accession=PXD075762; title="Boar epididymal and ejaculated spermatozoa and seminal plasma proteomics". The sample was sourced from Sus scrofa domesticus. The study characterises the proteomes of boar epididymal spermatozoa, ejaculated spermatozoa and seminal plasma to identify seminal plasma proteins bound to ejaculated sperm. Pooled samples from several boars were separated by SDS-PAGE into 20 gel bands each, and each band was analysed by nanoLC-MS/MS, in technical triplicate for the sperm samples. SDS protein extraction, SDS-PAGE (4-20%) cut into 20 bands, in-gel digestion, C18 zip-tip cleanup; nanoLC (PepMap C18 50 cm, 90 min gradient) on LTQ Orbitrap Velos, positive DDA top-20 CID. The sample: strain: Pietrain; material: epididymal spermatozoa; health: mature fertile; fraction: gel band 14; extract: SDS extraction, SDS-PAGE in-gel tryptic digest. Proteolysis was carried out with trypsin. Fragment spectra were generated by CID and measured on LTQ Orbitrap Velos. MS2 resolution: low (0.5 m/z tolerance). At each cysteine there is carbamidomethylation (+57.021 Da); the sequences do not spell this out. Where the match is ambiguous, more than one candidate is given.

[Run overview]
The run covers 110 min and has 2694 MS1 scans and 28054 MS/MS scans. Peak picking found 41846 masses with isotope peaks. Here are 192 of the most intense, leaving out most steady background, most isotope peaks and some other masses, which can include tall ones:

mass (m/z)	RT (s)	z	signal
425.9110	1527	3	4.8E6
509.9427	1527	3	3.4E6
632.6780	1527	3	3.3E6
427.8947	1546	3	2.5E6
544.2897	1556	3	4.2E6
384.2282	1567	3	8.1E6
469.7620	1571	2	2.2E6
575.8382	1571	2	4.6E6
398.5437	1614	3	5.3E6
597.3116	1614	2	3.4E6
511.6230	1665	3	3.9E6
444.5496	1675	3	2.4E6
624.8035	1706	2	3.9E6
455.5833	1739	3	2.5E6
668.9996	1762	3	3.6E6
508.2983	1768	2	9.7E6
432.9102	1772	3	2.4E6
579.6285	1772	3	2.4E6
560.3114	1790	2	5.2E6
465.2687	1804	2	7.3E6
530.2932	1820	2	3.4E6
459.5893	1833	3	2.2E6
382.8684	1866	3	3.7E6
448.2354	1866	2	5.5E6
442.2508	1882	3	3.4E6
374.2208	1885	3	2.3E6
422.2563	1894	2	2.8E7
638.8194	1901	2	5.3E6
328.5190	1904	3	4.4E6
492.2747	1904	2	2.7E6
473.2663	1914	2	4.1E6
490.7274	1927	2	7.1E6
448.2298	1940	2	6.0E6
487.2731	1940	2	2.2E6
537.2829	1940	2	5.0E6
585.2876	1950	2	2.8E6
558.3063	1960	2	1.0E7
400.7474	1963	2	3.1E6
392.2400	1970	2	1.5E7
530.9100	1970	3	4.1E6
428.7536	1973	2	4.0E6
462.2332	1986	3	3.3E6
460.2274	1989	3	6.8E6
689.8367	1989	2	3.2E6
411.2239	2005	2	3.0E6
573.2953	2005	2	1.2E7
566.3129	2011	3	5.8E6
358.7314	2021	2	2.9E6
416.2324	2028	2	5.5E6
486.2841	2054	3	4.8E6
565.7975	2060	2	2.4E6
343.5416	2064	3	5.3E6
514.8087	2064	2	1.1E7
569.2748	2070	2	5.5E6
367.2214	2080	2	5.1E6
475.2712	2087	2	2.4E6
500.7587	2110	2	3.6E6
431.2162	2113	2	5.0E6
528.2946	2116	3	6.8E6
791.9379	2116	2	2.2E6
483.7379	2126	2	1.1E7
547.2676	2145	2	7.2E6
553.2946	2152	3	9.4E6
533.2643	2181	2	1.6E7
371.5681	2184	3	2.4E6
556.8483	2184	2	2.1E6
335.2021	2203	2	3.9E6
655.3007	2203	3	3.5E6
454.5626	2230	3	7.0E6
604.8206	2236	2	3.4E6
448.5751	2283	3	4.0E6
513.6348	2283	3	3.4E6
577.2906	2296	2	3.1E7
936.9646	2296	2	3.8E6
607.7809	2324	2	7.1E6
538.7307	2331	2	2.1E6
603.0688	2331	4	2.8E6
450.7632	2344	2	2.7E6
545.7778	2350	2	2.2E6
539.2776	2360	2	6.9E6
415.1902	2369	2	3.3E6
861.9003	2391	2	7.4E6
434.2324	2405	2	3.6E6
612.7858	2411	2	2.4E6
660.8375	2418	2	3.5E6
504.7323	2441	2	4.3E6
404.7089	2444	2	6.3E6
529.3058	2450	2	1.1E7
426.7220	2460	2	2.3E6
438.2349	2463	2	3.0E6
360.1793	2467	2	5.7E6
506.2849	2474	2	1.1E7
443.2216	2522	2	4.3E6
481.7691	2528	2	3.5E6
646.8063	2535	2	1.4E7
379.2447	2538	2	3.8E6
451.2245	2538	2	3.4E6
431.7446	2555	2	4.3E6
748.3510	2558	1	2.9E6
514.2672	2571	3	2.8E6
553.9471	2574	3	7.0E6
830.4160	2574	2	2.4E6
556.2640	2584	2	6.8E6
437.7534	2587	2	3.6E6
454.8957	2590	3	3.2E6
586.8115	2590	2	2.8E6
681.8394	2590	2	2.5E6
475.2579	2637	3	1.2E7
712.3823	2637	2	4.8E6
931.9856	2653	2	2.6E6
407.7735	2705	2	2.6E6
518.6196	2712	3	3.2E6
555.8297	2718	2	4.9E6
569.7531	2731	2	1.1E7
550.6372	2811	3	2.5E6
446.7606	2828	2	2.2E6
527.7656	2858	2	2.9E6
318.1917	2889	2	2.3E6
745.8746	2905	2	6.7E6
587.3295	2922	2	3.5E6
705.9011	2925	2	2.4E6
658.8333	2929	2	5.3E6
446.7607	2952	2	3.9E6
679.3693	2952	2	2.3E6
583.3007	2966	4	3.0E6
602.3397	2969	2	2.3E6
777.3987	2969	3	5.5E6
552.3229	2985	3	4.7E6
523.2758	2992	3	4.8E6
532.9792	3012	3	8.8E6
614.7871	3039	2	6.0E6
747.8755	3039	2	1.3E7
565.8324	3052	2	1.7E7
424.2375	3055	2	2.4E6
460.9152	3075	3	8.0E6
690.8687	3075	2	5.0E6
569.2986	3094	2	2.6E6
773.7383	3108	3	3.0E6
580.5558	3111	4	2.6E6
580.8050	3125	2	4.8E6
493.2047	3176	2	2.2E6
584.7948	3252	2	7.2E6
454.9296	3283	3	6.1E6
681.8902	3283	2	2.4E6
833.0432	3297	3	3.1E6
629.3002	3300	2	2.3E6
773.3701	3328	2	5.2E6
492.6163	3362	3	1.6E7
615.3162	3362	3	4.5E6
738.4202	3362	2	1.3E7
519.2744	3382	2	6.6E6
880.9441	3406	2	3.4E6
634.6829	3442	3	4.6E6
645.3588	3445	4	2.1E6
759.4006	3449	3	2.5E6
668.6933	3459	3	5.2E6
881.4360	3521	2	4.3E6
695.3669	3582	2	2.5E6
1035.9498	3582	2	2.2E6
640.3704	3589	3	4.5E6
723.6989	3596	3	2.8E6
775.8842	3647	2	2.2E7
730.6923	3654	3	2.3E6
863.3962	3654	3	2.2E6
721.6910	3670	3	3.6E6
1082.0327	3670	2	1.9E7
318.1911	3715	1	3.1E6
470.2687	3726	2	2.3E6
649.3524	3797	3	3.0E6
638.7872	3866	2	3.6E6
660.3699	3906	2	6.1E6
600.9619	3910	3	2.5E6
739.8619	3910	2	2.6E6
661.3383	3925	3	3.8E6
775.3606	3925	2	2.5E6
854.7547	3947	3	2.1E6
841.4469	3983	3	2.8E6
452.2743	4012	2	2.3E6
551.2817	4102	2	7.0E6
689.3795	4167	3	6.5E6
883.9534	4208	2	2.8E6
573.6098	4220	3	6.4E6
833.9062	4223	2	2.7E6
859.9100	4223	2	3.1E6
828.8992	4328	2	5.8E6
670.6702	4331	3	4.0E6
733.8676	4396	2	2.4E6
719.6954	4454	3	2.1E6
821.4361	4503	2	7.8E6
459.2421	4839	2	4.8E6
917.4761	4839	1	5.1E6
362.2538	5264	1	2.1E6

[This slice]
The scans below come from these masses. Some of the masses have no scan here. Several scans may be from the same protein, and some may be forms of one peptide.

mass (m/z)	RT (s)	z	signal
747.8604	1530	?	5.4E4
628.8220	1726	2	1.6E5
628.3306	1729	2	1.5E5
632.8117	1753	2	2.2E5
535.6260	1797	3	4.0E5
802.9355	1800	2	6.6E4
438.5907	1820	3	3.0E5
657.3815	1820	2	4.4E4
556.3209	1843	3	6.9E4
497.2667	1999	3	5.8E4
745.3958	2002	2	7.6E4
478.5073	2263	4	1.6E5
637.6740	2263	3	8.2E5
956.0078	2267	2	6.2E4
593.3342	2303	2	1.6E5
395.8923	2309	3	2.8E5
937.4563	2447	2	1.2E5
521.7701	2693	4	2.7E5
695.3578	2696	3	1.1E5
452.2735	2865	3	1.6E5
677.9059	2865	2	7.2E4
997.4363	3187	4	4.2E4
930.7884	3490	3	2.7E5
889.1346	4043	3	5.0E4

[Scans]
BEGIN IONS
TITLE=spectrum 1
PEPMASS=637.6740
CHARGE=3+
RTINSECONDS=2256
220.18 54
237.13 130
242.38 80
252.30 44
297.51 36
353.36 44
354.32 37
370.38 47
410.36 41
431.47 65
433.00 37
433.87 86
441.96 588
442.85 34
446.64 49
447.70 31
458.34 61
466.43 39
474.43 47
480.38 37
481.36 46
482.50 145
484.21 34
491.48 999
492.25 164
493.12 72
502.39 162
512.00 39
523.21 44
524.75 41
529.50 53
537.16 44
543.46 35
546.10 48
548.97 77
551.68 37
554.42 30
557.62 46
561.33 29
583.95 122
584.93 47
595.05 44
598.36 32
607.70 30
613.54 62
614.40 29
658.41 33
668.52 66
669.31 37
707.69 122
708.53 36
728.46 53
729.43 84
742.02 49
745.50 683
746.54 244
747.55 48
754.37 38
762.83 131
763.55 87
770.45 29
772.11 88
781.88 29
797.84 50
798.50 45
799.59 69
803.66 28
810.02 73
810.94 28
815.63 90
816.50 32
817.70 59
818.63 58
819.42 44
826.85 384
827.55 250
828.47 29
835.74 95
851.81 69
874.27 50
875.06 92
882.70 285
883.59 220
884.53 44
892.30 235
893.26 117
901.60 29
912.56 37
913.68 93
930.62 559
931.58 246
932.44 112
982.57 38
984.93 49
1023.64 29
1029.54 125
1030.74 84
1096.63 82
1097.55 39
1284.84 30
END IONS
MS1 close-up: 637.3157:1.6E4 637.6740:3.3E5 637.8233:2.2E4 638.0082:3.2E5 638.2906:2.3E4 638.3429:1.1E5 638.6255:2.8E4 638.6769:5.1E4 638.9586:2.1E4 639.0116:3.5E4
Assignment: KIQQGLFDVHNEANGIK
Reliability: 99%
From: RAB2B, member RAS oncogene family (RAB2B, A0A8D0RT92)
Explained peaks: y(9)++ at 491.48, y(7) at 745.50, y(8)++ at 441.96, b(8) at 930.62, b(15)++ at 826.85, b(8) 13C at 931.58, y(7) 13C at 746.54, y(16)++ at 892.30, y(5) at 502.39, y(9)-H2O++ at 482.50, b(9) at 1029.54, y(13)++ at 707.69, b(10)++ at 583.95, y(15)++ at 835.74, b(7) at 815.63, b(9) 13C at 1030.74, y(10) at 1096.63, b(2) at 242.38, y(10)++ at 548.97, b(6) at 668.52, y(4) at 431.47, y(7)-NH3 at 728.46, b(3) at 370.38, b(4)-NH3 at 481.36, b(3)-NH3 at 353.36, y(10) 13C at 1097.55, b(4)-H2O at 480.38, b(8)-H2O at 912.56, b(7) 13C at 816.50

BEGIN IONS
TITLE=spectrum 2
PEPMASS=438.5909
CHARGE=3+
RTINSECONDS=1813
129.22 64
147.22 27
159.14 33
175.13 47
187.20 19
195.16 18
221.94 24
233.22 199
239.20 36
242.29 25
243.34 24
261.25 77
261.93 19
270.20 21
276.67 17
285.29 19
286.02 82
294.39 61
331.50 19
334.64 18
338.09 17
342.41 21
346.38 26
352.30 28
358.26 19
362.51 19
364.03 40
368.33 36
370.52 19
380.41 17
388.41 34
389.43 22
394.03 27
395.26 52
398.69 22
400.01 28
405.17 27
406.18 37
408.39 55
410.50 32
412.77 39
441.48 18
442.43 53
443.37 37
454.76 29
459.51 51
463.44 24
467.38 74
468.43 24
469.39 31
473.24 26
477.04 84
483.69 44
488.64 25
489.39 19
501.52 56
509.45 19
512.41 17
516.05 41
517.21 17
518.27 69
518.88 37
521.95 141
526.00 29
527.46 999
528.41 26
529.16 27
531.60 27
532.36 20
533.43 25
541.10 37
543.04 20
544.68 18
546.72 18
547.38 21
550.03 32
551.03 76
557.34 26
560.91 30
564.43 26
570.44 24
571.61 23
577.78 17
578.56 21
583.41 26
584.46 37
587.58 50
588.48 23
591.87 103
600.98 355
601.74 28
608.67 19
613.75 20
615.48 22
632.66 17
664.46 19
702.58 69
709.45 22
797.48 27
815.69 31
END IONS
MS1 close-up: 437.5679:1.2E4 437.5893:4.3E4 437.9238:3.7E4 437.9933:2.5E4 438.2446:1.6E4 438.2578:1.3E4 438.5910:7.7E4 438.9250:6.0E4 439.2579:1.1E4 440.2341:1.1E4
Assignment: LFTHIDQAIKK
Reliability: 99%
From: Testis expressed 51 (A0A8D1Y677)
Explained peaks: y(9)++ at 527.46, y(10)++ at 600.98, a(2) at 233.22, y(10)-H2O++ at 591.87, y(8)++ at 477.04, y(5)-NH3++ at 286.02, b(2) at 261.25, y(6) at 702.58, y(4) at 459.51, y(5) at 587.58, y(3) at 388.41, y(7) at 815.69, y(1) at 147.22, y(5) 13C at 588.48

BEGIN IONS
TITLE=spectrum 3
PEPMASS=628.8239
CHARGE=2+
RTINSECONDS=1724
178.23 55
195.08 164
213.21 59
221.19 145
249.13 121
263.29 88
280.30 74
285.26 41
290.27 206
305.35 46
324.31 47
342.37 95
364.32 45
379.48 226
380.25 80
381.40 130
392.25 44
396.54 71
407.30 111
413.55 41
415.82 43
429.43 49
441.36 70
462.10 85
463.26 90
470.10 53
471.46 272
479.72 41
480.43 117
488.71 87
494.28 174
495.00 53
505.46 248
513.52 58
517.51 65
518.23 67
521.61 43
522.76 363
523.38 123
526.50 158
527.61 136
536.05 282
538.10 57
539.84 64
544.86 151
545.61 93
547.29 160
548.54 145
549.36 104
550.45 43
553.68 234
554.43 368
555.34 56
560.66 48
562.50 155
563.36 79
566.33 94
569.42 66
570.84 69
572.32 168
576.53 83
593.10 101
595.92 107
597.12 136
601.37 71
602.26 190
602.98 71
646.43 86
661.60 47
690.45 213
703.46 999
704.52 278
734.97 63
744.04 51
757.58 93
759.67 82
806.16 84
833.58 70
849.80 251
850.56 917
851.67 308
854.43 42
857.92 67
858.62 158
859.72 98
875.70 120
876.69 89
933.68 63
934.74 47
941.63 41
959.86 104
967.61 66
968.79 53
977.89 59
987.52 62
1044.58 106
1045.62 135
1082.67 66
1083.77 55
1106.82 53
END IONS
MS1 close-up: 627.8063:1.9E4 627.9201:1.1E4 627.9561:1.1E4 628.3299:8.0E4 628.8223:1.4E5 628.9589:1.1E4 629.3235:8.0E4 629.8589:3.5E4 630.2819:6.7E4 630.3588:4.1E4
Assignment: QGHSRPLVTFN picked at isotope +1
Reliability: 50%
Other candidates: Q[+0.9840]GHSRPLVTFN (20%); QGHSRPLVTFN[+0.9840] (15%)
From: Testis expressed 51 (A0A8D1Y677)
Explained peaks for the first candidate: y(9)++ at 536.05, y(6) at 690.45, y(3) at 381.40, y(4) at 480.43, b(5) at 566.33, y(4)-NH3 at 463.26, y(2) at 280.30, b(4)-H2O at 392.25

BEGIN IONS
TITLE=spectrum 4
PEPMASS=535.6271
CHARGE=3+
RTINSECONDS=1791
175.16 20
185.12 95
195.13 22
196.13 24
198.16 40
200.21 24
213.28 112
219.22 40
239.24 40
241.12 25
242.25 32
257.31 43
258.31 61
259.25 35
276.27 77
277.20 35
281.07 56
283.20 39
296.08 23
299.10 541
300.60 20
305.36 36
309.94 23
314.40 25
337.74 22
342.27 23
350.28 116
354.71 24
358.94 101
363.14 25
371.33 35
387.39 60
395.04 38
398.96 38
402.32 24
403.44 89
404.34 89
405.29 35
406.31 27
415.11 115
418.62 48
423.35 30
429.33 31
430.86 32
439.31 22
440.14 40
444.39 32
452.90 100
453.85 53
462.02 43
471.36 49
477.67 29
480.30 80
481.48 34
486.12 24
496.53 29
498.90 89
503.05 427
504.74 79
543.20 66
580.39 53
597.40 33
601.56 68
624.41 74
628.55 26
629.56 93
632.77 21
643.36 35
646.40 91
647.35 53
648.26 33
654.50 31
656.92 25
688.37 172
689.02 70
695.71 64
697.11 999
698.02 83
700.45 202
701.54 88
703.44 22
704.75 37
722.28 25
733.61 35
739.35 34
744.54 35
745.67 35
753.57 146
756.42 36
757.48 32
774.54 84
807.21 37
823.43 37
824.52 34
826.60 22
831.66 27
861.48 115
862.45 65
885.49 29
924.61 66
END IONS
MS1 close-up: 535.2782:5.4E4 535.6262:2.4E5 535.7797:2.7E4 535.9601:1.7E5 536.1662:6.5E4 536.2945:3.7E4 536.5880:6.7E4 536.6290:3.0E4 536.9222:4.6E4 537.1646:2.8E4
Assignment: VLKQQFSQQLEEK
Reliability: 99%
From: Testis expressed 51 (A0A8D1Y677)
Explained peaks: y(11)++ at 697.11, b(5)++ at 299.10, y(12)+++ at 503.05, y(12)++ at 753.57, y(7) at 861.48, b(2) at 213.28, y(5) at 646.40, y(6) at 774.54, y(2) at 276.27, y(7) 13C at 862.45, b(6) at 744.54, b(5) at 597.40, b(7) at 831.66

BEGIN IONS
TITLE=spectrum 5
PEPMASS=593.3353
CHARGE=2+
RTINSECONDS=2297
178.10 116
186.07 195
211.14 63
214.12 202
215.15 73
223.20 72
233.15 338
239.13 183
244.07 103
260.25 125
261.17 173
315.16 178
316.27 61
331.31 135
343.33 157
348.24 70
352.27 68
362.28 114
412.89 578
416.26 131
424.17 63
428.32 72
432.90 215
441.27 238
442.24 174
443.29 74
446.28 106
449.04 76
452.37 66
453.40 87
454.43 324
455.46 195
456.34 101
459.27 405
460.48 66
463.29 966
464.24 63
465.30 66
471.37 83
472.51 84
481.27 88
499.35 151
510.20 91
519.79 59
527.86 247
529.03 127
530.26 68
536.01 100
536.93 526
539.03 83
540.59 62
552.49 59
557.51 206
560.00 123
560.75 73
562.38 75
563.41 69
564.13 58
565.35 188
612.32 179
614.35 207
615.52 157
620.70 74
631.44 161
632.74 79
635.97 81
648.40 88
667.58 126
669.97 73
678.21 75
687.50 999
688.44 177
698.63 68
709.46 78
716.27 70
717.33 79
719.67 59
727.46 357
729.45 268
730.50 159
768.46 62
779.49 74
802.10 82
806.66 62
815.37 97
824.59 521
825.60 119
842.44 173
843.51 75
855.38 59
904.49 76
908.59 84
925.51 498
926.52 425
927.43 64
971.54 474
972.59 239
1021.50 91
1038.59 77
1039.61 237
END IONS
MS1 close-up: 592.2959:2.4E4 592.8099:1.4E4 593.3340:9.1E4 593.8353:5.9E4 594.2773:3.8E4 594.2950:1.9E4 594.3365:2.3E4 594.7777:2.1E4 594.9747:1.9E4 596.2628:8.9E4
Against scan 2, this peptide measures about 128.09 Da lighter. The peaks in common include that scan's b(2). Shifted by that mass, divided by the ion's charge: scan 2's y(3) to 260.25 (y(2) here), y(4) to 331.31 (y(3) here), y(5) to 459.27 (y(4) here), y(7) to 687.50 (y(6) here), y(8)++ to 412.89 (y(7)++ here).
Assignment: LFTHIDQAIK
Reliability: 99%
From: Testis expressed 51 (A0A8D1Y677)
Explained peaks: y(6) at 687.50, y(8)++ at 463.29, y(7)++ at 412.89, y(9)++ at 536.93, y(7) at 824.59, y(8) at 925.51, y(4) at 459.27, b(6) at 727.46, a(2) at 233.15, y(4)-H2O at 441.27, b(9) at 1039.61, b(5) at 612.32, y(6) 13C at 688.44, b(2) at 261.17, b(4) at 499.35, y(3) at 331.31, y(2) at 260.25, y(7) 13C at 825.60, b(3) at 362.28, b(9)-H2O at 1021.50, b(4)-H2O at 481.27, b(8)-H2O or y(8)-NH3 at 908.59, a(4) at 471.37, b(6)-H2O at 709.46, b(7) at 855.38

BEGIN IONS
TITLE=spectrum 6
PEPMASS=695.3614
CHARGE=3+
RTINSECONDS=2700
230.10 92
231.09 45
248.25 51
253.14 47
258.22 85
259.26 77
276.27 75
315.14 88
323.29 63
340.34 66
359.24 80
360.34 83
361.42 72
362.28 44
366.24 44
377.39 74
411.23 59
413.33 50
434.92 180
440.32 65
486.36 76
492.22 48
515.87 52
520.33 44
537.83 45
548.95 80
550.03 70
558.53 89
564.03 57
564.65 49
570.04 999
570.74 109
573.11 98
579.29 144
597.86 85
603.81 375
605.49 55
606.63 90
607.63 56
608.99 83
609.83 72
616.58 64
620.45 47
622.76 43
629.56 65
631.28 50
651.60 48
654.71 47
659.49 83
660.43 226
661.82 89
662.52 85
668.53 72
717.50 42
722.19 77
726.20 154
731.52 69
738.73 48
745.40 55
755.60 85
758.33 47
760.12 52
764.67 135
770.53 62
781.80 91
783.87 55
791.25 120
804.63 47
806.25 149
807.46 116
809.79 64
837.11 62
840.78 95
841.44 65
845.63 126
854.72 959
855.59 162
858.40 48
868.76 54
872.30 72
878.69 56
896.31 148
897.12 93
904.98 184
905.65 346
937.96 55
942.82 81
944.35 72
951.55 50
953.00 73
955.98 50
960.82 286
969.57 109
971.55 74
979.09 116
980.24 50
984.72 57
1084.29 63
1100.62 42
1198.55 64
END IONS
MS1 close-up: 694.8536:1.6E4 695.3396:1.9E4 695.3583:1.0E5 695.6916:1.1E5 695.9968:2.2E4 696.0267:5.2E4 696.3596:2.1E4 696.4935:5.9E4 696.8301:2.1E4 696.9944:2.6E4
Assignment: QFTPCQLLIDHASSPNKK
Reliability: 99%
From: Trifunctional enzyme subunit alpha, mitochondrial (HADHA, Q29554)
Explained peaks: y(15)+++ at 570.04, y(15)++ at 854.72, y(16)+++ at 603.81, b(16)++ at 905.65, y(6) at 660.43, y(16)++ at 904.98, y(8)++ at 434.92, y(13)++ at 726.20, y(14)++ at 806.25, y(15)-H2O++ at 845.63, b(17)++ or y(17)-H2O++ at 969.57, y(5) at 573.11, y(12)++ at 661.82, y(2)-NH3 or b(2)-H2O at 258.22, b(10)++ at 608.99, y(10)++ at 548.95, y(4) at 486.36, b(2) at 276.27, y(7) at 731.52, y(11)++ at 605.49, b(7)-NH3 at 858.40, y(9)++ at 492.22

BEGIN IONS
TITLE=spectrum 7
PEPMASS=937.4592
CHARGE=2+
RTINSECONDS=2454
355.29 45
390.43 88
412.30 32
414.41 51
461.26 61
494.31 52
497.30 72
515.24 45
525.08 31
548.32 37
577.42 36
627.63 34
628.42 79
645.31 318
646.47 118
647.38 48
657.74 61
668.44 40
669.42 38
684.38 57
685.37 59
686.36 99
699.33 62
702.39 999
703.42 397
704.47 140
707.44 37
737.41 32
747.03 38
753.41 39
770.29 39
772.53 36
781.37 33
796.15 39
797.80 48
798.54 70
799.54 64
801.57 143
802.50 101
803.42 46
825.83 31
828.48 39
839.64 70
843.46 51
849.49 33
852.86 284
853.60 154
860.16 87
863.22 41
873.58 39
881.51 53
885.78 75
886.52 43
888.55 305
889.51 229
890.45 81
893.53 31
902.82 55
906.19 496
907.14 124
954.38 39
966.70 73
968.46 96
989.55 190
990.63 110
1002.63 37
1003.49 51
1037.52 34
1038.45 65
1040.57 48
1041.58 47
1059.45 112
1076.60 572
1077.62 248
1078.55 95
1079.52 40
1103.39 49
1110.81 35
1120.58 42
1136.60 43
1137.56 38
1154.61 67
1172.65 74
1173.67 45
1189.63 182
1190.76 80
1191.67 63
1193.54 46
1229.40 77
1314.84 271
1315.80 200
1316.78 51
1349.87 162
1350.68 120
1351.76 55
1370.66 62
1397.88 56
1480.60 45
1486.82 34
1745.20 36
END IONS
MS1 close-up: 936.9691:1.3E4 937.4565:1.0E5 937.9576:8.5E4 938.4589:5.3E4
Assignment: IGPQQ[+0.9840]CISTSVGPSASQR
Reliability: 50%
Other candidates: IGPQ[+0.9840]QCISTSVGPSASQR (45%)
From: RAB2B, member RAS oncogene family (RAB2B, A0A8D0RT92)
Explained peaks for the first candidate: y(7) at 702.39, y(11) at 1076.60, y(7) 13C at 703.42, y(6) at 645.31, y(9) at 888.55, y(16)++ at 852.86, y(11) 13C at 1077.62, y(10) at 989.55, y(12) at 1189.63, y(13) at 1349.87, y(8) at 801.57, y(13) 13C at 1350.68, y(6) 13C at 646.47, y(10) 13C at 990.63, b(9)-H2O at 968.46, y(3) at 390.43, y(12) 13C at 1190.76, y(6)-NH3 at 628.42, a(5) at 497.30, b(7) at 798.54, b(11)-H2O at 1154.61, y(4) at 461.26, y(7)-H2O at 684.38, b(6)-NH3 at 668.44, y(5) at 548.32, b(7)-NH3 at 781.37

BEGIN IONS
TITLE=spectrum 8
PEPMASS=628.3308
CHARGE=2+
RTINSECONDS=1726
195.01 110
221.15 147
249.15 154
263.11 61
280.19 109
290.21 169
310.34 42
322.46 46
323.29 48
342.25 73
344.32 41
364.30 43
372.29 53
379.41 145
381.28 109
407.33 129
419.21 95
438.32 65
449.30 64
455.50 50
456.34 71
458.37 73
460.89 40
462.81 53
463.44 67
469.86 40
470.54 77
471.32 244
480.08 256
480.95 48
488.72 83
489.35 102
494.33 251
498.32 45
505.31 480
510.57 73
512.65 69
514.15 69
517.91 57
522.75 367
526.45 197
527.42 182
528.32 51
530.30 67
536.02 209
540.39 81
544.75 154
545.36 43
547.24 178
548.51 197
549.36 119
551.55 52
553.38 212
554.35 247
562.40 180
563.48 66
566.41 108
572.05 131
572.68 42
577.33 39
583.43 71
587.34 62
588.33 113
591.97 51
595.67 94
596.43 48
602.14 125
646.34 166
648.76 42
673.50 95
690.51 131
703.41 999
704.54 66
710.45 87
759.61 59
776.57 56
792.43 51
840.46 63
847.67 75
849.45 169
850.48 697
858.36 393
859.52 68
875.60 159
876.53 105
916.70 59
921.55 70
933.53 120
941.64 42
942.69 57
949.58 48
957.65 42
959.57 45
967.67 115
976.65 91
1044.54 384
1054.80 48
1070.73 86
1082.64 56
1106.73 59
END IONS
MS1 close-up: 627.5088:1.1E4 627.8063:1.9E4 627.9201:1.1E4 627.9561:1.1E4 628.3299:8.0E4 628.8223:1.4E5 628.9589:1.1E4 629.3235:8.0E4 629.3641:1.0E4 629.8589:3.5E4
Assignment: QGHSRPLVTFN
Reliability: 99%
From: Testis expressed 51 (A0A8D1Y677)
Explained peaks: b(8)-NH3 at 858.36, y(4) at 480.08, y(9)++ at 536.02, b(6)-NH3 at 646.34, b(8) at 875.60, y(6) at 690.51, y(8) at 933.53, y(2) at 280.19, y(3) at 381.28, b(5) at 566.41, b(8) 13C at 876.53, b(9) at 976.65, y(9) at 1070.73, b(8)-NH3 13C at 859.52, y(2)-NH3 at 263.11, b(7) at 776.57, y(4) 13C at 480.95, b(3) at 323.29, b(9)-NH3 at 959.57

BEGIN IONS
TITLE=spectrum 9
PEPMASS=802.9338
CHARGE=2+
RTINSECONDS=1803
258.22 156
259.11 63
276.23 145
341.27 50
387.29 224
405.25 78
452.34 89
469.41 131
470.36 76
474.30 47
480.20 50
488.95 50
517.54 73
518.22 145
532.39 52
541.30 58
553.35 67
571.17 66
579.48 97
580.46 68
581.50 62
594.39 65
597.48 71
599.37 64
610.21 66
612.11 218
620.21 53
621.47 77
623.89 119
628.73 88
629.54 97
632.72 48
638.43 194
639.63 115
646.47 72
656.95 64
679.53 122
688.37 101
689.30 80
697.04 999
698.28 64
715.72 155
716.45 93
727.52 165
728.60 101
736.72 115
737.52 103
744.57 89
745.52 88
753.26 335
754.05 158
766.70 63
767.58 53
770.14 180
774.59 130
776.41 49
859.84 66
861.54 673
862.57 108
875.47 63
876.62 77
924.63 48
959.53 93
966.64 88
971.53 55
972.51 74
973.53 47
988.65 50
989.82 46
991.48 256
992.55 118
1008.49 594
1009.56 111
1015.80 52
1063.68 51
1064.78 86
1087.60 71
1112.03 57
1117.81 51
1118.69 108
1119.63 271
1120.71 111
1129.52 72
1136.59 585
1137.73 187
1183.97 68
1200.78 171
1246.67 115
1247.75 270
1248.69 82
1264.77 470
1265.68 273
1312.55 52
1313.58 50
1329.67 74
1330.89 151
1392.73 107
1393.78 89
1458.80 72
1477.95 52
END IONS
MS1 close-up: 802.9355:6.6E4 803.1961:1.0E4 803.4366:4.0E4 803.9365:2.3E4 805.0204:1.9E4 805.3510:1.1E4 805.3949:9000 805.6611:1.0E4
The same neutral mass as scan 4, at another charge and at about the same time. The peaks in common include that scan's b(5), b(6), y(2), y(5), y(6), y(7), y(11)++ and y(12)++.
Assignment: VLKQQFSQQLEEK
Reliability: 99%
From: Testis expressed 51 (A0A8D1Y677)
Explained peaks: y(11)++ at 697.04, y(7) at 861.54, y(8) at 1008.49, y(9) at 1136.59, y(10) at 1264.77, y(12)++ at 753.26, y(10) 13C at 1265.68, y(9)-NH3 at 1119.63, y(10)-NH3 at 1247.75, y(8)-NH3 at 991.48, y(3)-H2O at 387.29, y(9) 13C at 1137.73, b(10) at 1200.78, b(6)-NH3 at 727.52, y(2)-H2O at 258.22, y(2) at 276.23, y(4) at 518.22, b(4) at 469.41, y(6) at 774.59, y(8)-NH3 13C at 992.55, y(10)-H2O at 1246.67, y(8) 13C at 1009.56, y(9)-NH3 13C at 1120.71, y(9)-H2O at 1118.69, y(7) 13C at 862.57, y(11) at 1392.73, b(6)-NH3 13C at 728.60, b(5)-H2O at 579.48, b(8) at 959.53, y(11) 13C at 1393.78, b(4)-NH3 at 452.34, b(6) at 744.57, y(10)-NH3 13C at 1248.69, y(3) at 405.25, b(11) at 1329.67, y(5) at 646.47, b(12) at 1458.80, b(5) at 597.48, b(9) at 1087.60, b(3) at 341.27

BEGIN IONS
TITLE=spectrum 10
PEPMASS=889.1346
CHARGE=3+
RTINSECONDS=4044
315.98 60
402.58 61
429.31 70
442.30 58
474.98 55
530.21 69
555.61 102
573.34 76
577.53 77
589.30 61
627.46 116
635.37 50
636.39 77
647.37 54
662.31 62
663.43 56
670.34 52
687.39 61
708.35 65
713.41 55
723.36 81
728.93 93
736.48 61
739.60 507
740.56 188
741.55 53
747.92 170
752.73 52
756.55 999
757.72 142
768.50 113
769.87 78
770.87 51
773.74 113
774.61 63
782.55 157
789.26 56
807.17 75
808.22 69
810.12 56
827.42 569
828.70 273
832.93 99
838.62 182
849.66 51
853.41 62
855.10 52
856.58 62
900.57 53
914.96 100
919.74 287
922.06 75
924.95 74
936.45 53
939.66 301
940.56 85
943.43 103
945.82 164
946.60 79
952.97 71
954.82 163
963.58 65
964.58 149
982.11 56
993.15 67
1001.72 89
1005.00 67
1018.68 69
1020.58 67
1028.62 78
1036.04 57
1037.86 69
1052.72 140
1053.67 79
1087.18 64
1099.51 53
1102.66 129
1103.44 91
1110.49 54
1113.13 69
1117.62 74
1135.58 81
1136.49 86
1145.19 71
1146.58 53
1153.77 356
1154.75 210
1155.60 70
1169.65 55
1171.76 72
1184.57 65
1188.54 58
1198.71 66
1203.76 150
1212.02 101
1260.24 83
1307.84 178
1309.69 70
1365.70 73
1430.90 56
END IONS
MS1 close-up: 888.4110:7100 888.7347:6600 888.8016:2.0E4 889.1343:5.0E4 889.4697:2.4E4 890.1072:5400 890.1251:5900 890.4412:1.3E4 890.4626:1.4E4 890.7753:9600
Assignment: NWGLRAEPQTPGPGTYTVPSLLGPR picked at isotope +1
Reliability: 99%
From: Ciliary microtubule associated protein 1B (CIMAP1B, F1RXT6)
Explained peaks: y(15)++ at 756.55, b(7) at 827.42, y(7) at 739.60, b(10) at 1153.77, y(9) at 939.66, y(18)++ at 919.74, b(10) 13C at 1154.75, y(7) 13C at 740.56, y(8) at 838.62, b(12) at 1307.84, b(18)-H2O++ at 954.82, y(11) at 1203.76, b(9) at 1052.72, y(10) at 1102.66, b(5) at 627.46, y(5) at 555.61, y(9) 13C at 940.56, b(10)-H2O at 1135.58, b(9) 13C at 1053.67, y(16)++ at 807.17, b(18)++ at 963.58, y(4) at 442.30

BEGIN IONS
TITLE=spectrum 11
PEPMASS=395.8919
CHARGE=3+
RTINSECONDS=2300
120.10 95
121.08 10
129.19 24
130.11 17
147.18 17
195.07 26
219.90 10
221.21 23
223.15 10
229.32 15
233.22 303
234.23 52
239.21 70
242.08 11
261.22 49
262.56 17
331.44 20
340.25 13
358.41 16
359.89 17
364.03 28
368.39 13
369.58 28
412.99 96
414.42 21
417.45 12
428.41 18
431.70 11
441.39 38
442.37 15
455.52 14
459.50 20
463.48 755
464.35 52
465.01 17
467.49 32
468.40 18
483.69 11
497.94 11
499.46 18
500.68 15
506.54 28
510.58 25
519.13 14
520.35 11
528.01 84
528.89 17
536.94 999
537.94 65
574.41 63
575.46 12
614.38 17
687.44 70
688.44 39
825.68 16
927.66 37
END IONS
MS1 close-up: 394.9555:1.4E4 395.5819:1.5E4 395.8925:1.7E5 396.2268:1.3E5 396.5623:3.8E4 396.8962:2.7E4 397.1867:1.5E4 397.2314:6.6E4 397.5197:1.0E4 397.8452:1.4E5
The same neutral mass as scan 5, in a different charge state and at about the same time. The peaks in common include scan 5's b(2), y(3), y(6), y(7)++, y(8)++ and y(9)++.
Assignment: LFTHIDQAIK
Reliability: 99%
From: Testis expressed 51 (A0A8D1Y677)
Explained peaks: y(9)++ at 536.94, y(8)++ at 463.48, a(2) at 233.22, y(7)++ at 412.99, immonium F at 120.10, y(9)-H2O++ at 528.01, y(6) at 687.44, y(5) at 574.41, b(2) at 261.22, y(6) 13C at 688.44, y(4)-H2O at 441.39, y(1)-H2O at 129.19, y(3) at 331.44, y(4)-H2O 13C at 442.37, y(5) 13C at 575.46

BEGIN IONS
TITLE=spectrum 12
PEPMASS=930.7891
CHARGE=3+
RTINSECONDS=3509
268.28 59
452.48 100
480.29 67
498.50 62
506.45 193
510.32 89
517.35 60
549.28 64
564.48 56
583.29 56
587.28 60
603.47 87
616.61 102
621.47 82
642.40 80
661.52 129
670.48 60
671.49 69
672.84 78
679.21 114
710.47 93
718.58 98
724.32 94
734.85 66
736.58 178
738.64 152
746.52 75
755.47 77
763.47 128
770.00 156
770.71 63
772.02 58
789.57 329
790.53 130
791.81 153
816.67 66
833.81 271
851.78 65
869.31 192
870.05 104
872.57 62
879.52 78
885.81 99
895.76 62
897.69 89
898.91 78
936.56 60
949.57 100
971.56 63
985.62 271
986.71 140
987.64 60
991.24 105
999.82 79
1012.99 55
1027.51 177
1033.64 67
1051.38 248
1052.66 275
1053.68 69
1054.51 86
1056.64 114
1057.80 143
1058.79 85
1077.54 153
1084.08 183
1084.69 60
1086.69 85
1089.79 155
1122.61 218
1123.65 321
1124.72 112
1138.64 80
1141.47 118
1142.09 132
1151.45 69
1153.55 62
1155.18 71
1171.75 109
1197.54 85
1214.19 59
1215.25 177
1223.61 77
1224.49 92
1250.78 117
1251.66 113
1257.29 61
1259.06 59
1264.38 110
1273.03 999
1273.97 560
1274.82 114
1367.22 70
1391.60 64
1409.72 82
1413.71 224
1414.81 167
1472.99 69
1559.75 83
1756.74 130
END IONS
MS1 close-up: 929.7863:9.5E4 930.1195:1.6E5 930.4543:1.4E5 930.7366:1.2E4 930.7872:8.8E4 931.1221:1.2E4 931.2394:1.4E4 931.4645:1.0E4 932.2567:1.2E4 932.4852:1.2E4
Assignment: unassigned

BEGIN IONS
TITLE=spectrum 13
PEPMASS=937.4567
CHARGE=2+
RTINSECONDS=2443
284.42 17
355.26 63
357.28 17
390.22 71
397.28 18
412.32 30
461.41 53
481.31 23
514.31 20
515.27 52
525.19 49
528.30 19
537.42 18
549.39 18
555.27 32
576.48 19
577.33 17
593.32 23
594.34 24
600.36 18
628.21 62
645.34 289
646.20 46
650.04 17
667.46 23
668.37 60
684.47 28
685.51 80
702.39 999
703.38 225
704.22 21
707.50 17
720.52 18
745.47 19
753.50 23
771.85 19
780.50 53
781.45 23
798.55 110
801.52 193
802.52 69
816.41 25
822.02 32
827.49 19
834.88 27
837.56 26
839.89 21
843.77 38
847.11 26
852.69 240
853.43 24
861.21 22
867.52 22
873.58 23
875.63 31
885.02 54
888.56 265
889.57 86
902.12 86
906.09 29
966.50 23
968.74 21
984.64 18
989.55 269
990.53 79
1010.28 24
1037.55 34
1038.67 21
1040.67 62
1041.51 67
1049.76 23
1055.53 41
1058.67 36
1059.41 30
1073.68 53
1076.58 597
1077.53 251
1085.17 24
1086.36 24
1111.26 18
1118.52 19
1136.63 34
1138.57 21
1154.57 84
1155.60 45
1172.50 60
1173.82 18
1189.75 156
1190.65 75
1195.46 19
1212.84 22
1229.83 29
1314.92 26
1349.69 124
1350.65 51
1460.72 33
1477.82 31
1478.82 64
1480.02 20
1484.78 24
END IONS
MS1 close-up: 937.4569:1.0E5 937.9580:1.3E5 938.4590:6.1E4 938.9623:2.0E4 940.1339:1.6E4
Assignment: IGPQ[+0.9840]QCISTSVGPSASQR
Reliability: 75%
Other candidates: IGPQQ[+0.9840]CISTSVGPSASQR (20%)
From: RAB2B, member RAS oncogene family (RAB2B, A0A8D0RT92)
Explained peaks for the first candidate: y(7) at 702.39, y(11) at 1076.58, y(6) at 645.34, y(10) at 989.55, y(9) at 888.56, y(11) 13C at 1077.53, y(16)++ at 852.69, y(7) 13C at 703.38, y(8) at 801.52, y(12) at 1189.75, y(13) at 1349.69, b(7) at 798.55, y(9) 13C at 889.57, b(11)-H2O at 1154.57, b(6) or y(7)-NH3 at 685.51, y(10) 13C at 990.53, y(12) 13C at 1190.65, y(3) at 390.22, y(8) 13C at 802.52, b(6)-NH3 at 668.37, b(10) at 1073.68, y(4) at 461.41, b(7)-H2O at 780.50, y(13) 13C at 1350.65, y(6) 13C at 646.20, b(10)-H2O at 1055.53, y(11)-H2O at 1058.67, y(14)-NH3 at 1460.72, y(14) at 1477.82, y(7)-H2O at 684.47, b(15) at 1484.78, b(8)-H2O at 867.52, b(4) at 397.28

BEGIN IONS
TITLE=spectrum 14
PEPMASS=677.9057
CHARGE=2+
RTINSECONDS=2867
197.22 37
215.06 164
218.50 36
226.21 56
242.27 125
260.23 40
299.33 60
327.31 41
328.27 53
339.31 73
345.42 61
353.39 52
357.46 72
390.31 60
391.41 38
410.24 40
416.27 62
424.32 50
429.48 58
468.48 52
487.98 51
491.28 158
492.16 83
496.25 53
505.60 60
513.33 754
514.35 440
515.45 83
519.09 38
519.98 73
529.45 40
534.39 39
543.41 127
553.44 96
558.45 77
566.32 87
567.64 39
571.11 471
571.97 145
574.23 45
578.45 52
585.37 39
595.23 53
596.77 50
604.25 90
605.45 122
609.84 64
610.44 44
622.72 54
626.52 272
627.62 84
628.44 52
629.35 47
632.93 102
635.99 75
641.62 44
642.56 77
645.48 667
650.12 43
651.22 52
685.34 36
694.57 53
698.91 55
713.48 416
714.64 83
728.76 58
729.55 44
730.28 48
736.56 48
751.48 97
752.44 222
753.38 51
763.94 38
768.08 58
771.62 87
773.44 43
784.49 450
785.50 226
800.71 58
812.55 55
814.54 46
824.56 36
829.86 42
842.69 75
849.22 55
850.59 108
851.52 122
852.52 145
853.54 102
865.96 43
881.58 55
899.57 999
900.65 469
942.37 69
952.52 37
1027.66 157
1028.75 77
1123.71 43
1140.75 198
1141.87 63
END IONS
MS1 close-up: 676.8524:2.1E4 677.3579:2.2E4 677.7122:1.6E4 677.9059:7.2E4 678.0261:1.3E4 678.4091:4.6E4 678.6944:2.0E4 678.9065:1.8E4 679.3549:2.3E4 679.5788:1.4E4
Assignment: TILKDASLPALGR
Reliability: 99%
From: Trifunctional enzyme subunit alpha, mitochondrial (HADHA, Q29554)
Explained peaks: y(9) at 899.57, y(5) at 513.33, y(11)++ at 571.11, y(9) 13C at 900.65, y(8) at 784.49, y(7) at 713.48, y(6) at 626.52, y(8) 13C at 785.50, y(11) at 1140.75, b(2) or y(2)-NH3 at 215.06, y(10) at 1027.66, a(5) at 543.41, b(5)-H2O at 553.44, y(7) 13C at 714.64, b(6) at 642.56, y(10) 13C at 1028.75, b(8) at 842.69, y(11) 13C at 1141.87, y(4) at 416.27, y(9)-H2O at 881.58, a(8) at 814.54, b(2)-H2O at 197.22, b(8)-H2O at 824.56

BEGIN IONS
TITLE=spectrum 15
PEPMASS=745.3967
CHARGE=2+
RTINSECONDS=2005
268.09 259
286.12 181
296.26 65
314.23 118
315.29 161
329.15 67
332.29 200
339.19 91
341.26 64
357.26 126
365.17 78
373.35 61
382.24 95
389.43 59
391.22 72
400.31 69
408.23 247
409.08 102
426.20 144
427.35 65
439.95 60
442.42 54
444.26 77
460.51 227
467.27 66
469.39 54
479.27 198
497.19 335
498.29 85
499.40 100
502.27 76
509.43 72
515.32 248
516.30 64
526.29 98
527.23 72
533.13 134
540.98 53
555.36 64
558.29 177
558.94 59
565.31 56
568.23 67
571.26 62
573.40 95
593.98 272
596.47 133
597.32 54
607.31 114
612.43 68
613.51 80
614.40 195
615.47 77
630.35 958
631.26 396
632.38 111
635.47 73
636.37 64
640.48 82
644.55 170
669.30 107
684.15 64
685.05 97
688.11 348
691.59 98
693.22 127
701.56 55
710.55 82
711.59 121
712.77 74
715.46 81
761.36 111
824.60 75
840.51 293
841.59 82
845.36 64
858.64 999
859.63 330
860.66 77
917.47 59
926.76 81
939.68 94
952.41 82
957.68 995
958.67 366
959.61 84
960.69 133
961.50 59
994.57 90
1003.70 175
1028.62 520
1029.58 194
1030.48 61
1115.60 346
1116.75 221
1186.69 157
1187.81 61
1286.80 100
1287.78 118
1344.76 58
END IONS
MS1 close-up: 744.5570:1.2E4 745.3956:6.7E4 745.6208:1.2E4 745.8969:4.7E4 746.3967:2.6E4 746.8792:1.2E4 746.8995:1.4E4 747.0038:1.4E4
Assignment: DSTASAVEVGLKQGK
Reliability: 99%
From: Trifunctional enzyme subunit alpha, mitochondrial (HADHA, Q29554)
Explained peaks: y(8) at 858.64, y(9) at 957.68, y(6) at 630.35, y(10) at 1028.62, y(6) 13C at 631.26, y(9) 13C at 958.67, y(14)++ at 688.11, y(11) at 1115.60, y(8) 13C at 859.63, y(8)-H2O at 840.51, y(12)++ at 593.98, b(6)-H2O at 515.32, y(4) at 460.51, y(11) 13C at 1116.75, y(3) at 332.29, b(7)-H2O at 614.40, y(10) 13C at 1029.58, b(3)-H2O at 286.12, y(3)-NH3 at 315.29, y(12) at 1186.69, b(6) at 533.13, b(4)-H2O at 357.26, y(13) at 1287.78, y(3)-H2O at 314.23, b(8) at 761.36, b(13) at 1286.80, y(5) at 573.40, y(9)-H2O at 939.68, y(8)-H2O 13C at 841.59, y(6)-NH3 at 613.51, b(5)-H2O at 444.26, b(7)-H2O 13C at 615.47, y(6)-H2O at 612.43, b(6)-H2O 13C at 516.30, y(5)-H2O at 555.36, y(12) 13C at 1187.81, b(10) at 917.47, y(4)-H2O at 442.42

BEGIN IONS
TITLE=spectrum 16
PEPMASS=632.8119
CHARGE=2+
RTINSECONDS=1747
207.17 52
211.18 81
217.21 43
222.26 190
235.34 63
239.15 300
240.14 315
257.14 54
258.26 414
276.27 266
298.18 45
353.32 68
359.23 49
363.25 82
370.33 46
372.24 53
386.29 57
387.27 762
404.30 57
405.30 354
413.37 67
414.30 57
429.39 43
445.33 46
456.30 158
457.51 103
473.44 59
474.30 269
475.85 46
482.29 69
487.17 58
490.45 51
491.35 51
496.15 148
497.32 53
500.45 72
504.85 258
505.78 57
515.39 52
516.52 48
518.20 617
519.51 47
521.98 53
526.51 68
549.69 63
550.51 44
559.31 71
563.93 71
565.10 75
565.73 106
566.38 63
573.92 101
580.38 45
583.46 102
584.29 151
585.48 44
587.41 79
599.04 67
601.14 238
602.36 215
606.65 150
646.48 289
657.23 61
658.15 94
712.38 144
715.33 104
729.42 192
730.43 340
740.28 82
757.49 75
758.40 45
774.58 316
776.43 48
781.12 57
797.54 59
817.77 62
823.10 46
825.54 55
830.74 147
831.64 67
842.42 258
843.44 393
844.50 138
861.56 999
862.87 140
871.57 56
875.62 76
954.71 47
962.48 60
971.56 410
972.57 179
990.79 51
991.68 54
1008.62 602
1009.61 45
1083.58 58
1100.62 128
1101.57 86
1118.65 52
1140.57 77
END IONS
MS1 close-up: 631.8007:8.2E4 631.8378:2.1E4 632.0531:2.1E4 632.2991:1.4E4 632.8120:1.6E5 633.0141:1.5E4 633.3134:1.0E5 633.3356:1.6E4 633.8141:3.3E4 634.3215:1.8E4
Relative to scan 9, the neutral mass is about 340.24 Da lighter. The peaks in common include scan 9's y(2), y(3), y(4), y(5), y(6), y(7) and y(8). Moved by the same mass: scan 9's b(5) to 257.14 (b(2) here), b(6) to 404.30 (b(3) here).
Assignment: QQFSQQLEEK
Reliability: 99%
From: Testis expressed 51 (A0A8D1Y677)
Explained peaks: y(7) at 861.56, b(3)-NH3 or y(3)-H2O at 387.27, y(4) at 518.20, y(8) at 1008.62, y(2)-H2O at 258.26, b(8)-H2O at 971.56, y(3) at 405.30, b(6)-NH3 at 730.43, y(6) at 774.58, b(2)-NH3 at 240.14, b(2)-H2O at 239.15, y(5) at 646.48, b(4)-NH3 at 474.30, y(2) at 276.27, y(8)++ at 504.85, b(7)-H2O at 842.42, b(6)-H2O at 729.42, b(9)-H2O at 1100.62, y(6)-NH3 at 757.49, y(4)-H2O at 500.45, b(3) at 404.30, b(3)-H2O at 386.29, b(2) at 257.14, b(4) at 491.35, y(6)-NH3 13C at 758.40, y(8) 13C at 1009.61

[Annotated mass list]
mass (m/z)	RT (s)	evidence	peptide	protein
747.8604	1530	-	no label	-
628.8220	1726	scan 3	QGHSRPLVTFN picked at isotope +1 (modification uncertain)	Testis expressed 51 (A0A8D1Y677)
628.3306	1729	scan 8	QGHSRPLVTFN	Testis expressed 51 (A0A8D1Y677)
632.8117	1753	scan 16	QQFSQQLEEK	Testis expressed 51 (A0A8D1Y677)
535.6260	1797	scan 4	VLKQQFSQQLEEK	Testis expressed 51 (A0A8D1Y677)
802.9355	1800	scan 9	VLKQQFSQQLEEK	Testis expressed 51 (A0A8D1Y677)
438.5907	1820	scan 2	LFTHIDQAIKK	Testis expressed 51 (A0A8D1Y677)
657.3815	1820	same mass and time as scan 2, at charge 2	LFTHIDQAIKK	Testis expressed 51 (A0A8D1Y677)
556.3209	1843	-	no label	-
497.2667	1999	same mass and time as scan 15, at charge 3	DSTASAVEVGLKQGK	HADHA
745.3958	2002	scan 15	DSTASAVEVGLKQGK	HADHA
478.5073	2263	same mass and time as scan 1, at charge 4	KIQQGLFDVHNEANGIK	RAB2B
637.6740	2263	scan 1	KIQQGLFDVHNEANGIK	RAB2B
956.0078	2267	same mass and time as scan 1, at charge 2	KIQQGLFDVHNEANGIK	RAB2B
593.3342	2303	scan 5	LFTHIDQAIK	Testis expressed 51 (A0A8D1Y677)
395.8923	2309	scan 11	LFTHIDQAIK	Testis expressed 51 (A0A8D1Y677)
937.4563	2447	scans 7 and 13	IGPQ[+0.9840]QCISTSVGPSASQR (site uncertain)	RAB2B
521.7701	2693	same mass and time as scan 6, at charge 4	QFTPCQLLIDHASSPNKK	HADHA
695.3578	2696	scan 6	QFTPCQLLIDHASSPNKK	HADHA
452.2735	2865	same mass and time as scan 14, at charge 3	TILKDASLPALGR	HADHA
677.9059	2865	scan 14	TILKDASLPALGR	HADHA
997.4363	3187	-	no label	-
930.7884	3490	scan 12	no label	-
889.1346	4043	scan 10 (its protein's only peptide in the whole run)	NWGLRAEPQTPGPGTYTVPSLLGPR picked at isotope +1	CIMAP1B (rests on one peptide)

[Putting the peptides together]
- Scans 1, 7 and 13: 2 peptides of RAB2B, member RAS oncogene family (RAB2B, A0A8D0RT92). These scans cover residues 170-204 of its 216 residues.
- Scans 2, 3, 4, 5, 8, 9, 11 and 16: 5 peptides of Testis expressed 51 (A0A8D1Y677). These scans cover residues 78-88, 102-114 and 189-199 of its 199 residues.
- Scans 6, 14 and 15: 3 peptides of Trifunctional enzyme subunit alpha, mitochondrial (HADHA, Q29554). These scans cover residues 387-399, 520-534 and 743-760 of its 763 residues.